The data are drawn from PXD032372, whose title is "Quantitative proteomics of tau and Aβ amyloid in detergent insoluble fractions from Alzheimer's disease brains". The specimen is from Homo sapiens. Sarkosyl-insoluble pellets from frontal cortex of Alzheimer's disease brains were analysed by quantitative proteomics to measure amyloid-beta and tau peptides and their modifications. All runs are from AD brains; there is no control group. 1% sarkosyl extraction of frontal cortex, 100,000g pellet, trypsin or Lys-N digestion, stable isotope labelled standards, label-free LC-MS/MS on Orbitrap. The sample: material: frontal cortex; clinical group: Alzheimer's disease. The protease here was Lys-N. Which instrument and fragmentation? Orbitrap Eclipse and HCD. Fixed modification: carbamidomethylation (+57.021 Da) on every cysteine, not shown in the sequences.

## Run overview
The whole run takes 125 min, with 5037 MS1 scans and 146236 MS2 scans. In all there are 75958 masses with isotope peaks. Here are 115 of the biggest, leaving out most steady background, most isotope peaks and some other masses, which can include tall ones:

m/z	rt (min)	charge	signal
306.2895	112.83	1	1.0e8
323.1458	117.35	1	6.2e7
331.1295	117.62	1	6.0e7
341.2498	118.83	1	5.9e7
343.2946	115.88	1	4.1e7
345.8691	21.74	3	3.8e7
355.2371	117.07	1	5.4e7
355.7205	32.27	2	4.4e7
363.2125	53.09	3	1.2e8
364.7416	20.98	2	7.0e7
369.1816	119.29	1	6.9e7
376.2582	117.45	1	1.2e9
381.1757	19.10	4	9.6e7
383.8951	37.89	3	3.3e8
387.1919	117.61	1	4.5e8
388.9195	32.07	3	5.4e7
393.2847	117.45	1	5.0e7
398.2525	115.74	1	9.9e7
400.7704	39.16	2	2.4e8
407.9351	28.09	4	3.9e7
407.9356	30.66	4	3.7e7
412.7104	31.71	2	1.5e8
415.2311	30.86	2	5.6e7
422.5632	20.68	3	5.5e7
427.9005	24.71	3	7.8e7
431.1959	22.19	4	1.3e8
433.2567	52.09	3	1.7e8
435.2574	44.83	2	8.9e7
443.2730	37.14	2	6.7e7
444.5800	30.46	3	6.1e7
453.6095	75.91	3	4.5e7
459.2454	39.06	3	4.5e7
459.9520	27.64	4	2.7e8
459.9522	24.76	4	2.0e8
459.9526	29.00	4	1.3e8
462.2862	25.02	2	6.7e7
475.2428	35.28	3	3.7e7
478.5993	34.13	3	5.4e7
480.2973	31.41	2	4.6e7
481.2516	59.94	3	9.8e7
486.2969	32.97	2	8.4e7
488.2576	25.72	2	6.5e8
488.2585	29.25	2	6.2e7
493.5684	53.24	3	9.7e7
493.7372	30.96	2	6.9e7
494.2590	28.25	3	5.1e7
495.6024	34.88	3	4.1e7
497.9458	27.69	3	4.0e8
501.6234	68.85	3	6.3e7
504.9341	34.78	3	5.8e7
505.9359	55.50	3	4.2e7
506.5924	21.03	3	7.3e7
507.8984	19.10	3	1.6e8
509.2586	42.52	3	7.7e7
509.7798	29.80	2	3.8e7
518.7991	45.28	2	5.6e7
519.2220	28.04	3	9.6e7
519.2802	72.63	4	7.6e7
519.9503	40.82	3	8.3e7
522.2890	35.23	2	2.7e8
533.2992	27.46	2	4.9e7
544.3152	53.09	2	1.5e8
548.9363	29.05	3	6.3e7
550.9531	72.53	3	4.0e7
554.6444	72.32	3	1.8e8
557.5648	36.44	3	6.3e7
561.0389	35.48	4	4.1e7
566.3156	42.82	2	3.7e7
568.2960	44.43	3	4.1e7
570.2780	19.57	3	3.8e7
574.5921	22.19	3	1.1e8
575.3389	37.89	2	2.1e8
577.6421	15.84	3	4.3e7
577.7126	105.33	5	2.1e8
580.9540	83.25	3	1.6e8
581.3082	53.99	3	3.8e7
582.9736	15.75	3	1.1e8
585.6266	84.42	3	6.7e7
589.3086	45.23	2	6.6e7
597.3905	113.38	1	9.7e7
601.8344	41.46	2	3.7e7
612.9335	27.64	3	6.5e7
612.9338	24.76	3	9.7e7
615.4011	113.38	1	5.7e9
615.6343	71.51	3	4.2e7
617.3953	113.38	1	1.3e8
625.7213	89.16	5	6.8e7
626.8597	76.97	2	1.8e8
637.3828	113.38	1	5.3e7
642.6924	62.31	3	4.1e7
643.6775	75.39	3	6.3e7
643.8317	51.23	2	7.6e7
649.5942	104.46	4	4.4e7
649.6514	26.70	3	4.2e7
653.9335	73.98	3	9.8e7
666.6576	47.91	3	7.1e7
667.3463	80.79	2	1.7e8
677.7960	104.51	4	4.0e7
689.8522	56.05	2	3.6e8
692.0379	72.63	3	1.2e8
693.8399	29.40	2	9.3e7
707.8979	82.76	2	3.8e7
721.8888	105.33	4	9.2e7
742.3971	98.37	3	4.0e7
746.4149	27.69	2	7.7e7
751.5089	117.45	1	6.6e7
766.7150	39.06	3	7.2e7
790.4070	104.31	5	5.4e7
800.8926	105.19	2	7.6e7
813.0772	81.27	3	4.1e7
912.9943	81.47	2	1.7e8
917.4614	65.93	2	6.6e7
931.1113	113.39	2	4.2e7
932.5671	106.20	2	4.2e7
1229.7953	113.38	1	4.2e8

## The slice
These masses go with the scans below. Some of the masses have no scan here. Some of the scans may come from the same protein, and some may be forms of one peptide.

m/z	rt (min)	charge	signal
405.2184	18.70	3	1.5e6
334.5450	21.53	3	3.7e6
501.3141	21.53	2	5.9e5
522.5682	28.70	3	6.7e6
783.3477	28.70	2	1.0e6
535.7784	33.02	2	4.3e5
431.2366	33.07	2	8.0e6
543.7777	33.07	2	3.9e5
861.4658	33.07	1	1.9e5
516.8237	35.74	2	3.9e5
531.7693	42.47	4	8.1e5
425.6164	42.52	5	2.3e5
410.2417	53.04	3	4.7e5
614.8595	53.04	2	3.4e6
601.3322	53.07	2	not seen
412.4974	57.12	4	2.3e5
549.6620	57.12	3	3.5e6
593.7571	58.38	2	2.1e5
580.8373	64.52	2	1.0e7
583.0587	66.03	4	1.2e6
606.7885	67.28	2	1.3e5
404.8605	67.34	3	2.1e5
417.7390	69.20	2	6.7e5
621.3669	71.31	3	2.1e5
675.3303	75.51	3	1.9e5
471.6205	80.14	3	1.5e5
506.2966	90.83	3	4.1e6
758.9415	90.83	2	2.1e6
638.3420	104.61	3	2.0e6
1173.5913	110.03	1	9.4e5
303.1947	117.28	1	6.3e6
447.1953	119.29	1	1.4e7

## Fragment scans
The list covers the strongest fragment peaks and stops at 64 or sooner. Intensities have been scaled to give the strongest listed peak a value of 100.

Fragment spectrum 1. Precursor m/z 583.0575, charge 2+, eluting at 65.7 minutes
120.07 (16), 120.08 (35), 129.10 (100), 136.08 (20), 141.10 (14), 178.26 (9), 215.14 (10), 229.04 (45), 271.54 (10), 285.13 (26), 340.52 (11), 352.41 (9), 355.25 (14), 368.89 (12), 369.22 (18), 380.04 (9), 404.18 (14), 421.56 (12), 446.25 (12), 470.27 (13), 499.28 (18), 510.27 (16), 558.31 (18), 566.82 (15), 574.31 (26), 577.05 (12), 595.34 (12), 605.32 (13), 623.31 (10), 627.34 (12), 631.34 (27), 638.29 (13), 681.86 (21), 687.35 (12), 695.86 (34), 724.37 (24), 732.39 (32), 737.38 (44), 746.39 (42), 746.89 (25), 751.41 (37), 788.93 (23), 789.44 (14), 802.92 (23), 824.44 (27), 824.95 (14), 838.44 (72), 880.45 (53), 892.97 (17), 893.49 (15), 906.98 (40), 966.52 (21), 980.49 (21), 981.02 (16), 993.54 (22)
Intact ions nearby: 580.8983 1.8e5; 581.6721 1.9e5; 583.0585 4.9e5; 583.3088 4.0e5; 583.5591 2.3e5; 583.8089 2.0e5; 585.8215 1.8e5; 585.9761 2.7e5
Putative peptide: no confident match

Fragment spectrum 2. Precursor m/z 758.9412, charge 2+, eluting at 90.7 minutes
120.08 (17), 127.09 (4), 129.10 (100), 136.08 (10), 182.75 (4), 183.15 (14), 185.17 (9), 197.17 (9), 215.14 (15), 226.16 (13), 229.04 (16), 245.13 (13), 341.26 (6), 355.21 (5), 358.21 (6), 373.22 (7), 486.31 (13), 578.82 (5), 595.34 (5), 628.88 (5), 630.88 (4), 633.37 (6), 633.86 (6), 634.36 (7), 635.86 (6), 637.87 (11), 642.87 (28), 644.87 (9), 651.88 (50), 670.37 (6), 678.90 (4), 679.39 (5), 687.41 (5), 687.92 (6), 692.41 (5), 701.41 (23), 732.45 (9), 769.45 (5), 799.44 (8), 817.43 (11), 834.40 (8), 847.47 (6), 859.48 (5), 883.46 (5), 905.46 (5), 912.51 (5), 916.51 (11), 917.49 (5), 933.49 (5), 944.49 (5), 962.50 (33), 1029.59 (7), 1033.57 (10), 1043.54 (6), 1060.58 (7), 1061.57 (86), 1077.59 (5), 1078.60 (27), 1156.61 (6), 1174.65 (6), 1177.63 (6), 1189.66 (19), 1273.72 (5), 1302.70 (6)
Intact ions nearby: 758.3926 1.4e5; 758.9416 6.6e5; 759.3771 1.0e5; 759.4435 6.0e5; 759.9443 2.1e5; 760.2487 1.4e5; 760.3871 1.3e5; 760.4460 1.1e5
Putative peptide: KPFIFVDDVKLVP
Probability: 0.99
Ions assigned:
120.08  imm(F)
215.14  y2
226.16  b2
245.13  internal PF
341.26  internal VKL
355.21  b3-H2O
358.21  b6-NH3²⁺
373.22  b3
486.31  b4
595.34  b10²⁺
633.37  b5
642.87  b11-H2O²⁺
651.88  b11²⁺
692.41  b12-H2O²⁺
701.41  b12²⁺
732.45  b6
847.47  b7
944.49  b8-H2O
962.50  b8
1033.57  a9
1061.57  b9
1189.66  b10
1273.72  y11-H2O

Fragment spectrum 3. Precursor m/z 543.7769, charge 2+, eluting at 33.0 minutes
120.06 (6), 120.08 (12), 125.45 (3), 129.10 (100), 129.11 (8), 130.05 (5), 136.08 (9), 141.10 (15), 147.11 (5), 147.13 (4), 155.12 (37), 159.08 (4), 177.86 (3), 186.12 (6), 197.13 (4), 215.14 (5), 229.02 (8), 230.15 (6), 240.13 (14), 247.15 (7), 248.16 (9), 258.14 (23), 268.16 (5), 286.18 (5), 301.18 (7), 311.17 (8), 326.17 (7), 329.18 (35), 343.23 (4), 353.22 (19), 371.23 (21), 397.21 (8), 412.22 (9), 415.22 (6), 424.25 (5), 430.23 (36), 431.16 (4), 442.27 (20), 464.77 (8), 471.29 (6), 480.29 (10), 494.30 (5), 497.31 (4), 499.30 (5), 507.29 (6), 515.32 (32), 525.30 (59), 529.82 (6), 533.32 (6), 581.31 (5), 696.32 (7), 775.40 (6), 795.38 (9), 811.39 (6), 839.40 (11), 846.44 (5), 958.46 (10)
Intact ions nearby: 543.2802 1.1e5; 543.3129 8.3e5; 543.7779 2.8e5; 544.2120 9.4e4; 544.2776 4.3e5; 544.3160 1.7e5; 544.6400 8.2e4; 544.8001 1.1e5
Putative peptide: KYVDM[Oxidation]SVKT
Probability: 0.90
Ions assigned:
120.06  y1
136.08  imm(Y)
230.15  y2-H2O
248.16  y2
581.31  y5
696.32  y6
775.40  b7-CH4SO
795.38  y7
839.40  b7
958.46  y8

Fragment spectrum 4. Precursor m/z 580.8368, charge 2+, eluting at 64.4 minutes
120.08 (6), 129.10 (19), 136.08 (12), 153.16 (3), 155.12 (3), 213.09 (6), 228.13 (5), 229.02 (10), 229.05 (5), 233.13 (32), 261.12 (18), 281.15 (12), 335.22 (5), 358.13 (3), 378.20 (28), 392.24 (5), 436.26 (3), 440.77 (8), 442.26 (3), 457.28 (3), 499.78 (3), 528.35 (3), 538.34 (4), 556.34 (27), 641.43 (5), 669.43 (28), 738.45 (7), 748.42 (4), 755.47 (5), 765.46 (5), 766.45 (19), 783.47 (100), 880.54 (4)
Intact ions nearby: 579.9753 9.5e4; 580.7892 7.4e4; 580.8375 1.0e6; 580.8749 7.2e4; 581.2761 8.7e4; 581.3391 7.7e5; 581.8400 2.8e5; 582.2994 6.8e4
Putative peptide: KVAASVLNPYV
Probability: 0.99
Ions assigned:
136.08  imm(Y)
228.13  internal LN
233.13  internal PY-CO
261.12  internal PY
281.15  y2
335.22  b7²⁺
378.20  y3
392.24  b8²⁺
440.77  b9²⁺
457.28  b5
528.35  a6
538.34  b6-H2O
556.34  b6
641.43  a7
669.43  b7
755.47  a8
765.46  b8-H2O
766.45  b8-NH3
783.47  b8
880.54  b9

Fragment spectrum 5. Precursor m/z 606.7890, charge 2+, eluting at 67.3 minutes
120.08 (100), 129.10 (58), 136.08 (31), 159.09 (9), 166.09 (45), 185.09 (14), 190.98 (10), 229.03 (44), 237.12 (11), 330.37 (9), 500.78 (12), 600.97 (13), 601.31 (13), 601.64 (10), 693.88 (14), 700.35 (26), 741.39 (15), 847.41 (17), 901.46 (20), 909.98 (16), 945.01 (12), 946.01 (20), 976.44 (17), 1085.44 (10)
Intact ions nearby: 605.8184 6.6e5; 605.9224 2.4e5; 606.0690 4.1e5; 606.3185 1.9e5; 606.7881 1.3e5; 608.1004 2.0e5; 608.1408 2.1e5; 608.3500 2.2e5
Putative peptide: KAHTDFFEAF
Probability: 0.90
Ions assigned:
120.08  imm(F)
166.09  y1
237.12  y2
700.35  b6
847.41  b7
976.44  b8

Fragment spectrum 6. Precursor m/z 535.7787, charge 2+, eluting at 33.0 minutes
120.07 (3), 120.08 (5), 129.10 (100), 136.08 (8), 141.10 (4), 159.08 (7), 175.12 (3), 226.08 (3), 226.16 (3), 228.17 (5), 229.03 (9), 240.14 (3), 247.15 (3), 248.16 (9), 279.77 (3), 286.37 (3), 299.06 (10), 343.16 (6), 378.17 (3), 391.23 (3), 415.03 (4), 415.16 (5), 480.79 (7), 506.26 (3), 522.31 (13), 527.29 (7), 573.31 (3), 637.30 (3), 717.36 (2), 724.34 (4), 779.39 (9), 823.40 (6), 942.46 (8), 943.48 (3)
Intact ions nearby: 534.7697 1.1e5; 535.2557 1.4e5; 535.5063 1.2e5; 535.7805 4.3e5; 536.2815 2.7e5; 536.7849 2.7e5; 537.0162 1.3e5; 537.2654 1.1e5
Relative to scan 3, the neutral mass is about 16.00 Da lighter. Shared peaks include scan 3's y1 and y2. Shifted by that mass: that scan's b7 to 823.40, y7 to 779.39, y8 to 942.46.
Putative peptide: KYVDMSVKT
Probability: 0.99
Ions assigned:
120.07  y1
136.08  imm(Y)
248.16  y2
378.17  internal YVD
391.23  b3
506.26  b4
637.30  b5
724.34  b6
779.39  y7
823.40  b7
942.46  y8

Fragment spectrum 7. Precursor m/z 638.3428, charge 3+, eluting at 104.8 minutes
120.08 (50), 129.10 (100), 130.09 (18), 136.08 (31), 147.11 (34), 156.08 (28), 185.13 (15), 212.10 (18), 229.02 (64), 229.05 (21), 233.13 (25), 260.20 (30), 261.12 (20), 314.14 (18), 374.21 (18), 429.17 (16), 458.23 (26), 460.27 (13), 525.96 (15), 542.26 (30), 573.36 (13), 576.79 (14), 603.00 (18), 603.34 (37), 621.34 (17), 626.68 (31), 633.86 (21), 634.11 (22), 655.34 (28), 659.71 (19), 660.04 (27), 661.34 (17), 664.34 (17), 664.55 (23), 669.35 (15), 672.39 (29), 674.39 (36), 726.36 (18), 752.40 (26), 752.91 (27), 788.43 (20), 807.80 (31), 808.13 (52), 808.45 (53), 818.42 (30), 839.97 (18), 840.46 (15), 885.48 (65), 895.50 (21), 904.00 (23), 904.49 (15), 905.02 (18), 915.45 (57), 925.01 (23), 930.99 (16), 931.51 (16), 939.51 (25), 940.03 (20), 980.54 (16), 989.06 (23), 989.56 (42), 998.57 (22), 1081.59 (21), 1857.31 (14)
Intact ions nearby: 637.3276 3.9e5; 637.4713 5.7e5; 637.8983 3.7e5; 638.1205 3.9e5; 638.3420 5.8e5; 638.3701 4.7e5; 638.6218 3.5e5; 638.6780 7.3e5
Putative peptide: KLGLDFPNLPYLIDGTH
Probability: 0.99
Ions assigned:
120.08  imm(F)
136.08  imm(Y)
156.08  y1
314.14  y3
374.21  internal LPY
429.17  y4
458.23  y8²⁺
542.26  y5
621.34  b11-NH3²⁺
655.34  y6
674.39  b6
885.48  b8
915.45  y8
998.57  b9

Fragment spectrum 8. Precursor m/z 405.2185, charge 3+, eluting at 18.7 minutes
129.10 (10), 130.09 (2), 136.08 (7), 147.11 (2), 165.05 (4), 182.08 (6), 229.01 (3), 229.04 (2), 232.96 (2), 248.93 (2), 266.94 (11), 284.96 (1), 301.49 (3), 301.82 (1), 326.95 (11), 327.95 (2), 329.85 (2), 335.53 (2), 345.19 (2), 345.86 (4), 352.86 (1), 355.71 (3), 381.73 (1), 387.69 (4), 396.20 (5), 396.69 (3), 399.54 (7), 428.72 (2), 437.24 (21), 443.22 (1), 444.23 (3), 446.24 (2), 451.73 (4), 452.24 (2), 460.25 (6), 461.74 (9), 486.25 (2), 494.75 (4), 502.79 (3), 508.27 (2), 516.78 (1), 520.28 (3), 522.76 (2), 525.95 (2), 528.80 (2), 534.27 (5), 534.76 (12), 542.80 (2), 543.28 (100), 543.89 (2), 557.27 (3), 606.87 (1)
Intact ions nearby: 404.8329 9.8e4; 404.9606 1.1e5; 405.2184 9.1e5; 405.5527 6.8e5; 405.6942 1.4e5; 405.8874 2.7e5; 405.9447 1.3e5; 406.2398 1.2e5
Putative peptide: KPDRRHELY
Probability: 0.99
Ions assigned:
136.08  imm(Y)
182.08  y1
399.54  p-NH3³⁺
428.72  y6-NH3²⁺
437.24  y6²⁺
451.73  b7-NH3²⁺
460.25  b7²⁺
494.75  y7²⁺
508.27  b8-NH3²⁺
516.78  b8²⁺
534.27  y8-H2O²⁺
534.76  y8-NH3²⁺
543.28  y8²⁺

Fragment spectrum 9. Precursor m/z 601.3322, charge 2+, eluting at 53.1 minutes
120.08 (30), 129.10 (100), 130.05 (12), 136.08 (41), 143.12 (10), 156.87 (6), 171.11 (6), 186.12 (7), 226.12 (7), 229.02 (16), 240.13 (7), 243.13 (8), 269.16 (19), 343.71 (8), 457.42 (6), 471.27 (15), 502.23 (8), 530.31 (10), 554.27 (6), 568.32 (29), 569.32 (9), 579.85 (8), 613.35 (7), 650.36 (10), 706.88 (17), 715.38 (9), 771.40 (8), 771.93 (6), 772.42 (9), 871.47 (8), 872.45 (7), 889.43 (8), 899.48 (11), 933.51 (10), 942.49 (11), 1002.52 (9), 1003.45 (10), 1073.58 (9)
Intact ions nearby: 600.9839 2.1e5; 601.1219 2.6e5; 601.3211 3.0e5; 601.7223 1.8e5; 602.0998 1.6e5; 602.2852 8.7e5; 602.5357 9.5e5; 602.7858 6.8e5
Putative peptide: KALYEQSLHI
Probability: 0.90
Ions assigned:
136.08  imm(Y)
269.16  y2
715.38  b6-H2O
889.43  y7
933.51  b8
1002.52  y8
1073.58  y9

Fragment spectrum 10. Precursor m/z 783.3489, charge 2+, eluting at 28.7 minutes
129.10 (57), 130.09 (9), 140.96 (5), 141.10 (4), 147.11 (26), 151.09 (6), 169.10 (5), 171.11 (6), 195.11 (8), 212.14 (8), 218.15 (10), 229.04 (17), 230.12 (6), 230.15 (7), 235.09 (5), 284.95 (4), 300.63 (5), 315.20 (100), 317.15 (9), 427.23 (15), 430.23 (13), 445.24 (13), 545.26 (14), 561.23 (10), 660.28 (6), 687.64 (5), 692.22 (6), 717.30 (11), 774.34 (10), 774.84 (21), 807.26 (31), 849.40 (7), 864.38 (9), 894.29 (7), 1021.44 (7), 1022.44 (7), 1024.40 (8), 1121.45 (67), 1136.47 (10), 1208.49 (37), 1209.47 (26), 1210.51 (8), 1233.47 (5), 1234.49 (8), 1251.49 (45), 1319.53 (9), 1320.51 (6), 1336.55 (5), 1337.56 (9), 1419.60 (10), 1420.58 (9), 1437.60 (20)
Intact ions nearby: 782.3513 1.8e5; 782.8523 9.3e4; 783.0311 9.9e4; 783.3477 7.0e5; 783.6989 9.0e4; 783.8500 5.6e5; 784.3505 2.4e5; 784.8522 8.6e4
Putative peptide: KTQSPCFGDDDPAK
Probability: 0.99
Ions assigned:
129.10  y1-H2O
130.09  y1-NH3
141.10  internal PA-CO
147.11  y1
169.10  internal PA
212.14  b2-H2O
218.15  y2
230.12  internal TQ
230.15  b2
315.20  y3
317.15  internal TQS
427.23  b4-H2O
430.23  y4
445.24  b4
545.26  y5
561.23  y10²⁺
660.28  y6
717.30  y7
774.34  p-H2O²⁺
774.84  p-NH3²⁺
849.40  b7
864.38  y8
1021.44  b9
1022.44  b9 13C
1024.40  y9
1121.45  y10
1136.47  b10
1208.49  y11
1233.47  b11-H2O
1234.49  b11-NH3
1251.49  b11
1319.53  y12-NH3
1336.55  y12
1419.60  b13
1420.58  y13-NH3
1437.60  y13

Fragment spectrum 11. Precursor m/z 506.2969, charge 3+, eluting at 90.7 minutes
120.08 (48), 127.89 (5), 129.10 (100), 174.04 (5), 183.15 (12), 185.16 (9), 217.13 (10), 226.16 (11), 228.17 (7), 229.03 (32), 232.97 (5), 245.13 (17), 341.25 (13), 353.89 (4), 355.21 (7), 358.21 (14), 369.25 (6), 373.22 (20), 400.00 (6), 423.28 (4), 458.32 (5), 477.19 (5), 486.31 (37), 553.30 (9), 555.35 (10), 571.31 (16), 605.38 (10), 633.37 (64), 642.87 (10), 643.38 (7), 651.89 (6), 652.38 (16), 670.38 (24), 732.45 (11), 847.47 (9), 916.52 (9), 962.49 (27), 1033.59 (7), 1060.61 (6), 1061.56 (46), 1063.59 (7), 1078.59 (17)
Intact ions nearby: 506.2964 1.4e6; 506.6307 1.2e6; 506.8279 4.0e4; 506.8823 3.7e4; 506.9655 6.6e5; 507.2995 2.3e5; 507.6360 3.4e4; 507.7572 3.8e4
Same neutral mass as scan 2, at another charge and at about the same time. Shared peaks include that scan's b3, b4, b5, b6, b7, b8, b9 and b11²⁺.
Putative peptide: KPFIFVDDVKLVP
Probability: 0.99
Ions assigned:
120.08  imm(F)
217.13  internal PF-CO
226.16  b2
228.17  internal VK
245.13  internal PF
341.25  internal VKL
355.21  b3-H2O
358.21  b6-NH3²⁺
373.22  b3
477.19  internal FVDD
486.31  b4
605.38  a5
633.37  b5
642.87  b11-H2O²⁺
651.89  b11²⁺
732.45  b6
847.47  b7
962.49  b8
1061.56  b9

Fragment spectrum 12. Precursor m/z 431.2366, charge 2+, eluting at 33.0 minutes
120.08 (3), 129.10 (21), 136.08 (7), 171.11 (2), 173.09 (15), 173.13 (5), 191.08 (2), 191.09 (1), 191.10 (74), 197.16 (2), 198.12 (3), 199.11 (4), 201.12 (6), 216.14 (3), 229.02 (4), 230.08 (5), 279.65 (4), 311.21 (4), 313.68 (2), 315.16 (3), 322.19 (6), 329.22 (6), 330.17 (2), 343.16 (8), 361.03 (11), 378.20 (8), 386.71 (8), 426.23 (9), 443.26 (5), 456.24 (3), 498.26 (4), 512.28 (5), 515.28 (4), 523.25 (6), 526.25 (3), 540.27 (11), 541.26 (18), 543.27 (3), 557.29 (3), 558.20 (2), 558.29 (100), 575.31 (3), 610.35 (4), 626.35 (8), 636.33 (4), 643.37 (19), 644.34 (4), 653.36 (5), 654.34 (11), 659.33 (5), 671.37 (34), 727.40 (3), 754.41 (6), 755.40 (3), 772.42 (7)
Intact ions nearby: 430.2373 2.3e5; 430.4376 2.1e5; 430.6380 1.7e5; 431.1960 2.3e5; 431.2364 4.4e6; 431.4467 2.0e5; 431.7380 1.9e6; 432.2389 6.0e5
Putative peptide: KSLNDITA
Probability: 0.99
Ions assigned:
173.09  y2-H2O
173.13  internal SL-CO
191.10  y2
198.12  b2-H2O
199.11  b2-NH3
201.12  internal SL
216.14  b2
230.08  internal ND
279.65  b5²⁺
311.21  b3-H2O
315.16  internal SLN
329.22  b3
343.16  internal LND
378.20  b7-NH3²⁺
386.71  b7²⁺
426.23  b4-NH3
443.26  b4
456.24  internal LNDI
540.27  b5-H2O
541.26  b5-NH3
558.29  b5
643.37  a6
653.36  b6-H2O
654.34  b6-NH3
671.37  b6
754.41  b7-H2O
772.42  b7

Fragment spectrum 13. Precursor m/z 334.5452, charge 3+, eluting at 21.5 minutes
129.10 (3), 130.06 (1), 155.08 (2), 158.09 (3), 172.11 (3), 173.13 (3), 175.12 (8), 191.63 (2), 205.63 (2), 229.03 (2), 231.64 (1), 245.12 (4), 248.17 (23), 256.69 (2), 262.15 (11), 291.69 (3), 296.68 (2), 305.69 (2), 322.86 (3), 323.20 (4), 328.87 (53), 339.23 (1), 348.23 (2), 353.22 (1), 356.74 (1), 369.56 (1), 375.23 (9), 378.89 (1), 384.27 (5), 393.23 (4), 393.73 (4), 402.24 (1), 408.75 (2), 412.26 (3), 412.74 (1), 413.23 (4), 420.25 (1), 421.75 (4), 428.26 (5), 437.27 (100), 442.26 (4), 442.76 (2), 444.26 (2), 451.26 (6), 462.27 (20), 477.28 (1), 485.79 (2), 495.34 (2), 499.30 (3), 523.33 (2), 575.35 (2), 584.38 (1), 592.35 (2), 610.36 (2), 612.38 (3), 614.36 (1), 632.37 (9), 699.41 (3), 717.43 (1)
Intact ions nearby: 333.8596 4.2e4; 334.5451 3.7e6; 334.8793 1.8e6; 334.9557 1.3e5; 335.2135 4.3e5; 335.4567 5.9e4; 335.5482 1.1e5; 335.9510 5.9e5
Putative peptide: KRVDLKRS
Probability: 0.90
Ions assigned:
245.12  y2-NH3
262.15  y2
328.87  p-NH3³⁺
384.27  b3
428.26  y7-H2O²⁺
437.27  y7²⁺
499.30  b4
612.38  b5
699.41  y6-H2O
717.43  y6

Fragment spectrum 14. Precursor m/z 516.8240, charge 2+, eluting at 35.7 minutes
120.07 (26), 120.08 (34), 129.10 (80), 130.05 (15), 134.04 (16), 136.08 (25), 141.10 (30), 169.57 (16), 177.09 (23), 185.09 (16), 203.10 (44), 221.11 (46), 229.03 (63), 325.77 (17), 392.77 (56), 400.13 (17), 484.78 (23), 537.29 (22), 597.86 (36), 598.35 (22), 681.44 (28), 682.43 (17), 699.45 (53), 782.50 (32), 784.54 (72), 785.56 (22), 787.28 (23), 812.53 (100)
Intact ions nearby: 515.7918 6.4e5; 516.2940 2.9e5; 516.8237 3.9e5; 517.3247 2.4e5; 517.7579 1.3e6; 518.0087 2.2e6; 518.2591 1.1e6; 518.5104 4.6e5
Putative peptide: KRLLTSITT
Probability: 0.90
Ions assigned:
120.07  y1
203.10  y2-H2O
221.11  y2
681.44  b6-H2O
682.43  b6-NH3
699.45  b6
784.54  a7
812.53  b7

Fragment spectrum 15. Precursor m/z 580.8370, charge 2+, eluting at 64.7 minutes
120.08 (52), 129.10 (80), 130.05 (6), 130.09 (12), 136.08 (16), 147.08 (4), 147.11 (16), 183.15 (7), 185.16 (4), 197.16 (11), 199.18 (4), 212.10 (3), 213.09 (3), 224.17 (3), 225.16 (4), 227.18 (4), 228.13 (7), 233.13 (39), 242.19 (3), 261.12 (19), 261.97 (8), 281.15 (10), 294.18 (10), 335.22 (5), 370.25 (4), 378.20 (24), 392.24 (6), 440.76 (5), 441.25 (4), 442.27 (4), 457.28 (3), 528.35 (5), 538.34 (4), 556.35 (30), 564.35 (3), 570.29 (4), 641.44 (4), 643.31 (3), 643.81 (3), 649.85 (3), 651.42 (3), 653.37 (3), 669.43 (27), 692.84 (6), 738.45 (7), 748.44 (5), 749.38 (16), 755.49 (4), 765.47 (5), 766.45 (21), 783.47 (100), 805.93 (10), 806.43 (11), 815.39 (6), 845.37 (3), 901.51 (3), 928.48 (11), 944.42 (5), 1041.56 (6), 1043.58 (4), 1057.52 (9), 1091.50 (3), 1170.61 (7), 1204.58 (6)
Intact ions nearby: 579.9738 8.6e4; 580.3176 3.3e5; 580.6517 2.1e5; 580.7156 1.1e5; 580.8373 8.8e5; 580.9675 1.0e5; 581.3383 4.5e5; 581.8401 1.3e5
The same precursor as scan 4 and at about the same time. Shared peaks include scan 4's b6, b7, b7²⁺, b8, b8²⁺, b9²⁺, y2 and y3.
Putative peptide: KVAASVLNPYV
Probability: 0.99
Ions assigned:
136.08  imm(Y)
281.15  y2
335.22  b7²⁺
370.25  b4
378.20  y3
392.24  b8²⁺
440.76  b9²⁺
457.28  b5
528.35  a6
538.34  b6-H2O
556.35  b6
641.44  a7
651.42  b7-H2O
669.43  b7
765.47  b8-H2O
766.45  b8-NH3
783.47  b8
1043.58  b10

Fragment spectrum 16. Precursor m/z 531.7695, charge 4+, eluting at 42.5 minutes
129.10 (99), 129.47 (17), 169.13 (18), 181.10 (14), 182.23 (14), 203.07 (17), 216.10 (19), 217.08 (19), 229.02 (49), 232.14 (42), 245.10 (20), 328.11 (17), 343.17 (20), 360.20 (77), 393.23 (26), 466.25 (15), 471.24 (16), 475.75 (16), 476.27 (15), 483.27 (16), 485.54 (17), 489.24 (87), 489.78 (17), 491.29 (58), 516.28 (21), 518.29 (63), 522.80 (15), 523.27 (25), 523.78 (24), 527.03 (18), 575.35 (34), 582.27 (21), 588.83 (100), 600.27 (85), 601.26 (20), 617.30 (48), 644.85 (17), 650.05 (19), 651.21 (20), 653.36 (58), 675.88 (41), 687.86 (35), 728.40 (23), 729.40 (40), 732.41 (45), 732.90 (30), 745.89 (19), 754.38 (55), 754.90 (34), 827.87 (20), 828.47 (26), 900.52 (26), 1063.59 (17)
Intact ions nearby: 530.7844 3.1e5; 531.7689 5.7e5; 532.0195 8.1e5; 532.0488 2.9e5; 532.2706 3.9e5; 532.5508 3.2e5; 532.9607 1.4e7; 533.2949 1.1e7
Putative peptide: KAHEWARAIIESDQEQGR
Probability: 0.99
Ions assigned:
203.07  internal SD
217.08  internal ES
232.14  y2
343.17  y3-NH3
360.20  y3
466.25  b4
471.24  y4-H2O
475.75  b8²⁺
489.24  y4
523.78  b9-NH3²⁺
588.83  b10²⁺
600.27  y5-NH3
617.30  y5
644.85  b11-NH3²⁺
653.36  b11²⁺
687.86  b12-H2O²⁺
754.38  b13²⁺
1063.59  b9

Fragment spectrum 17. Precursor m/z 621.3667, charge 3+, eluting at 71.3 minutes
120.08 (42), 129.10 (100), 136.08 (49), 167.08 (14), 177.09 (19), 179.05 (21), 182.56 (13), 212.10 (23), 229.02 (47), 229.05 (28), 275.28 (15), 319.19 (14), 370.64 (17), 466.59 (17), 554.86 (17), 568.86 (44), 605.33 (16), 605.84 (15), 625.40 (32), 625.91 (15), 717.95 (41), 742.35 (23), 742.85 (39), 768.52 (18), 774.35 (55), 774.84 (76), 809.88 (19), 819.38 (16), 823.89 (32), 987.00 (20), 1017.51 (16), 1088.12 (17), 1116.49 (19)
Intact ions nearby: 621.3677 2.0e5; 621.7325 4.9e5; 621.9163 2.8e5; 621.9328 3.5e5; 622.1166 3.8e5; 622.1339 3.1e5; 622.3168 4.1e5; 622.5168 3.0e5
Putative peptide: KTVLQRPLSLIQGPPGTG
Probability: 0.60
Ions assigned:
177.09  y2
568.86  b10²⁺
625.40  b11²⁺
717.95  b13²⁺

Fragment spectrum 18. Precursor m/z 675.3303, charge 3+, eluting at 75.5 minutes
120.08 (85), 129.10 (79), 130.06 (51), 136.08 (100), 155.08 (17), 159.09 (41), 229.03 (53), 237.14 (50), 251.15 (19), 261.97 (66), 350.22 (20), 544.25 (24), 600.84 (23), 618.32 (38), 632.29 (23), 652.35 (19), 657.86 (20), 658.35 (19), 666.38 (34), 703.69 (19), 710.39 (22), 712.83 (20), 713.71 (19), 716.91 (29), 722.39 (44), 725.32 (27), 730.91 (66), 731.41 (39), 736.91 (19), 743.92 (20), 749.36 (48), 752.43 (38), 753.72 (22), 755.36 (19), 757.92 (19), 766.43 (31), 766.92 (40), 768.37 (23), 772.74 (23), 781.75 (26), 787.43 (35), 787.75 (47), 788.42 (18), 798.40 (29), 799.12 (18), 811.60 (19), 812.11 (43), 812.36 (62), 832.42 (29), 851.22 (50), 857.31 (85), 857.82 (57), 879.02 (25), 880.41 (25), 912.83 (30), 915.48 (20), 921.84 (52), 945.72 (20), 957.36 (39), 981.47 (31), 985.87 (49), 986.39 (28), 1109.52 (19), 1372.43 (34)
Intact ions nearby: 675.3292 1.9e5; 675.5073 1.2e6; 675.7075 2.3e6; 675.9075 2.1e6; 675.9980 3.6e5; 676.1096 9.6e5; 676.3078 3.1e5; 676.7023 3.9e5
Putative peptide: KQEESITVQTMMNTLRD
Probability: 0.90
Ions assigned:
120.08  b2-H2O²⁺
618.32  y5
749.36  y6
755.36  y13²⁺
798.40  b7-H2O
880.41  y7
915.48  b8
981.47  y8
1109.52  y9

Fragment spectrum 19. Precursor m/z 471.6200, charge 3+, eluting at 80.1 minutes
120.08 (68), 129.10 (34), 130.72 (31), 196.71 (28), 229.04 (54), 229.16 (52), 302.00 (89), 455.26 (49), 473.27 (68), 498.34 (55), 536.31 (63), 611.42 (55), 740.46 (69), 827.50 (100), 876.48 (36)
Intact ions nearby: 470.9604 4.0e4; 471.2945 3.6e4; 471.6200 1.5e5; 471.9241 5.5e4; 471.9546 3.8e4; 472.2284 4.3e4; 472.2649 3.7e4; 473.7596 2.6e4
Putative peptide: KGSVTLSEIRLPL
Probability: 0.99
Ions assigned:
229.16  y2
455.26  b5-H2O
473.27  b5
498.34  y4
536.31  b10²⁺
611.42  y5
740.46  y6
827.50  y7

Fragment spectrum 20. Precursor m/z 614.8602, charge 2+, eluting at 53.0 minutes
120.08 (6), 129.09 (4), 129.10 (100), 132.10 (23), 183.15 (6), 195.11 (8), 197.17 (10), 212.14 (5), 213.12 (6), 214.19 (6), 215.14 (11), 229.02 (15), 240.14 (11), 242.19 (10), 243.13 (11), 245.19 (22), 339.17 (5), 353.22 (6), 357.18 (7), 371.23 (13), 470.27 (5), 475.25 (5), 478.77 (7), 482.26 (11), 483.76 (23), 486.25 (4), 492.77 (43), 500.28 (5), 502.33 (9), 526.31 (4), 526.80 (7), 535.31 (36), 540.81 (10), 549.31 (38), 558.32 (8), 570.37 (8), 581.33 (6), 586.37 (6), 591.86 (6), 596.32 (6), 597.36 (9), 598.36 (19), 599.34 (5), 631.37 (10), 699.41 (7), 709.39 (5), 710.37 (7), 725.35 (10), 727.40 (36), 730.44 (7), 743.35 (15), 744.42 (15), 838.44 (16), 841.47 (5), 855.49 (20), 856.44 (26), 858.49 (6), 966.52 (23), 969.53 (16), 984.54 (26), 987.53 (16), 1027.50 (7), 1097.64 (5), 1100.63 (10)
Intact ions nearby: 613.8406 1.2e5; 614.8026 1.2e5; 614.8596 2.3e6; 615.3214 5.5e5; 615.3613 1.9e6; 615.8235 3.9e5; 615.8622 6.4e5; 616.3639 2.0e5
Putative peptide: KLEQVEKELL
Probability: 0.99
Ions assigned:
132.10  y1
214.19  a2
215.14  internal LE-CO
242.19  b2
243.13  internal LE
245.19  y2
339.17  internal EQV-H2O
353.22  b3-H2O
357.18  internal EQV
371.23  b3
482.26  b4-NH3
483.76  b8-H2O²⁺
492.77  b8²⁺
502.33  y4
540.81  b9-NH3²⁺
549.31  b9²⁺
581.33  b5-NH3
598.36  b5
631.37  y5
699.41  a6
709.39  b6-H2O
710.37  b6-NH3
727.40  b6
730.44  y6
841.47  y7-NH3
855.49  b7
858.49  y7
966.52  b8-H2O
969.53  y8-H2O
984.54  b8
987.53  y8
1097.64  b9
1100.63  y9

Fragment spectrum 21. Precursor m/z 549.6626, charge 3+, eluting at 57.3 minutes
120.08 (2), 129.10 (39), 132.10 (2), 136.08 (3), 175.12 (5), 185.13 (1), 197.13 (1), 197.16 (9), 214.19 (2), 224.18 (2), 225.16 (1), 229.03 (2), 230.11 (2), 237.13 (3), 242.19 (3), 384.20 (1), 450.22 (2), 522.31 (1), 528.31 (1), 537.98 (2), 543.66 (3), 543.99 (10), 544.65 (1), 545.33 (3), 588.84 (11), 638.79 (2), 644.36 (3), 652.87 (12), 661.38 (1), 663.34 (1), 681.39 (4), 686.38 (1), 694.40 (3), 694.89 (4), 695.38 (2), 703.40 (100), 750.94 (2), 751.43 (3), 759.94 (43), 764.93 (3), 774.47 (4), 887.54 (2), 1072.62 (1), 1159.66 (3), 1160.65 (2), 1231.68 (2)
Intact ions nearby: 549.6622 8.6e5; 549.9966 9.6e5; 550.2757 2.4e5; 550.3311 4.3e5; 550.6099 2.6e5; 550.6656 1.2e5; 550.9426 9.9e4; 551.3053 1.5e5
Putative peptide: KITQSNAILRYIAR
Probability: 0.99
Ions assigned:
136.08  imm(Y)
175.12  y1
185.13  internal AI
214.19  a2
224.18  b2-H2O
225.16  b2-NH3
230.11  internal TQ
242.19  b2
543.66  p-H2O³⁺
543.99  p-NH3³⁺
545.33  y9²⁺
588.84  y10²⁺
644.36  y11-NH3²⁺
652.87  y11²⁺
661.38  y5-NH3
694.40  y12-H2O²⁺
694.89  y12-H2O²⁺ 13C
703.40  y12²⁺
750.94  y13-H2O²⁺
751.43  y13-NH3²⁺
759.94  y13²⁺
774.47  y6-NH3
887.54  y7-NH3
1072.62  y9-NH3
1159.66  y10-NH3

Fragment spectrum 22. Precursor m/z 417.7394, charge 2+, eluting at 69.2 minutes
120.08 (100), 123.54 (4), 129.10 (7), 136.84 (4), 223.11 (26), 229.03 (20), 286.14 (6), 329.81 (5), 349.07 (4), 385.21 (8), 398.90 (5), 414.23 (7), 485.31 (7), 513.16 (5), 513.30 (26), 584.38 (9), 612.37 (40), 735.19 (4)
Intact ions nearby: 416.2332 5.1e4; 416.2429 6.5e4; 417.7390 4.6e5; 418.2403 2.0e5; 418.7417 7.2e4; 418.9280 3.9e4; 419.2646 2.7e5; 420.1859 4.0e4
Putative peptide: KDGLVVFG
Probability: 0.85
Next best: KALEAVFG (0.05)
Ions assigned for the leading candidate:
120.08  imm(F)
223.11  y2
286.14  internal DGL
385.21  internal DGLV
414.23  b4
485.31  a5
513.30  b5
584.38  a6
612.37  b6

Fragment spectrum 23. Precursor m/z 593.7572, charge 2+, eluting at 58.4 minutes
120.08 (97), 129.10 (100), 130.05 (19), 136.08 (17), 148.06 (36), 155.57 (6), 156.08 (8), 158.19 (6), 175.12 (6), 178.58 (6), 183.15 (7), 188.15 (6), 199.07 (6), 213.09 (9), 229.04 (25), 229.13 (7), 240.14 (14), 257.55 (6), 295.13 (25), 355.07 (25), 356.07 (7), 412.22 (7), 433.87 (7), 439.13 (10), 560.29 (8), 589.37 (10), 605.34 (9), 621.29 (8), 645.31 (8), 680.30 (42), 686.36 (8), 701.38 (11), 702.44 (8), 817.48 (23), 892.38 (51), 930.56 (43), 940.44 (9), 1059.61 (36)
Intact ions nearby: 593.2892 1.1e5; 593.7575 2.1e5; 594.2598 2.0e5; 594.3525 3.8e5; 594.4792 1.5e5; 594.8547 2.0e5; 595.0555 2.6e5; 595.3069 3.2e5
Putative peptide: KLCYDPDFE
Probability: 0.90
Ions assigned:
120.08  imm(F)
130.05  y1-H2O
136.08  imm(Y)
148.06  y1
295.13  y2
439.13  internal CYD
680.30  b5
892.38  b7
Probably co-isolated: KEIDLLRTTV/2 at m/z 594.35, with y5 589.37, y7 817.48, y8 930.56, y9 1059.61

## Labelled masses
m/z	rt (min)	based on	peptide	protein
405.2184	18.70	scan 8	KPDRRHELY	SCRN1
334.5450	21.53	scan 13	KRVDLKRS	-
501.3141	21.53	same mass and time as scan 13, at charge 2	KRVDLKRS	-
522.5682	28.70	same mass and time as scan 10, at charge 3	KTQSPCFGDDDPAK	SCRN1
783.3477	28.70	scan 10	KTQSPCFGDDDPAK	SCRN1
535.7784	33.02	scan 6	KYVDMSVKT	ATP5PO
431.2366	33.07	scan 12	KSLNDITA	ATP5PO
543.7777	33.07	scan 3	KYVDM[Oxidation]SVKT	ATP5PO
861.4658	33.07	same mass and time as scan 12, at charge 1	KSLNDITA	ATP5PO
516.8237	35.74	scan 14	KRLLTSITT	ANLN
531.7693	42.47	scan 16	KAHEWARAIIESDQEQGR	SCRN1
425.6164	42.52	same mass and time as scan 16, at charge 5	KAHEWARAIIESDQEQGR	SCRN1
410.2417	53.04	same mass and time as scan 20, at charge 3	KLEQVEKELL	ATP5PO
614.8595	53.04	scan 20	KLEQVEKELL	ATP5PO
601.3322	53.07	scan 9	KALYEQSLHI	COPS2
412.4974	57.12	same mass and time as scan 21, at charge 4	KITQSNAILRYIAR	GSTM2 (or a close relative)
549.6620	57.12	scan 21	KITQSNAILRYIAR	GSTM2 (or a close relative)
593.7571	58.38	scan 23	KLCYDPDFE	GSTM2
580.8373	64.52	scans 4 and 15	KVAASVLNPYV	ATP5PO
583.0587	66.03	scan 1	not assigned	-
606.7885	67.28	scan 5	KAHTDFFEAF	COPS2
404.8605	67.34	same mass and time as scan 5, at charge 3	KAHTDFFEAF	COPS2
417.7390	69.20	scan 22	KDGLVVFG	SCRN1
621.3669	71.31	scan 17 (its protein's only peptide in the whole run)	KTVLQRPLSLIQGPPGTG (uncertain)	UPF1, if the peptide is right (rests on one peptide)
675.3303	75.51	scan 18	KQEESITVQTMMNTLRD	SCRN1
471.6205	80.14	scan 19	KGSVTLSEIRLPL	ANLN
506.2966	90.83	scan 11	KPFIFVDDVKLVP	SCRN1
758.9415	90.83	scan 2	KPFIFVDDVKLVP	SCRN1
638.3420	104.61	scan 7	KLGLDFPNLPYLIDGTH	GSTM2
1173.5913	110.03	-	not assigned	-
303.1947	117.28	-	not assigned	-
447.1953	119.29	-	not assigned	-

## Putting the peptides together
- Scans 2, 8, 10, 11, 16, 18 and 22: 6 peptides of Secernin-1 (SCRN1, Q12765). These scans cover residues 18-25, 244-260, 306-332 and 340-366 of its 414 residues.
- Scans 3, 4, 6, 12, 15 and 20: 4 peptides of ATP synthase peripheral stalk subunit OSCP, mitochondrial (ATP5PO, P48047). These scans cover residues 54-63, 73-83, 90-97 and 192-200 of its 213 residues.
- Scans 5 and 9: 2 peptides of COP9 signalosome complex subunit 2 (COPS2, P61201). These scans cover residues 215-224 and 253-262 of its 443 residues.
- Scans 7, 21 and 23: 3 peptides of Glutathione S-transferase Mu 2 (GSTM2, P28161). These scans cover residues 52-82 and 113-121 of its 218 residues. 1 of the peptides could also come from a close relative.
- Scans 14 and 19: 2 peptides of Anillin (ANLN, Q9NQW6). These scans cover residues 801-813 and 908-916 of its 1124 residues.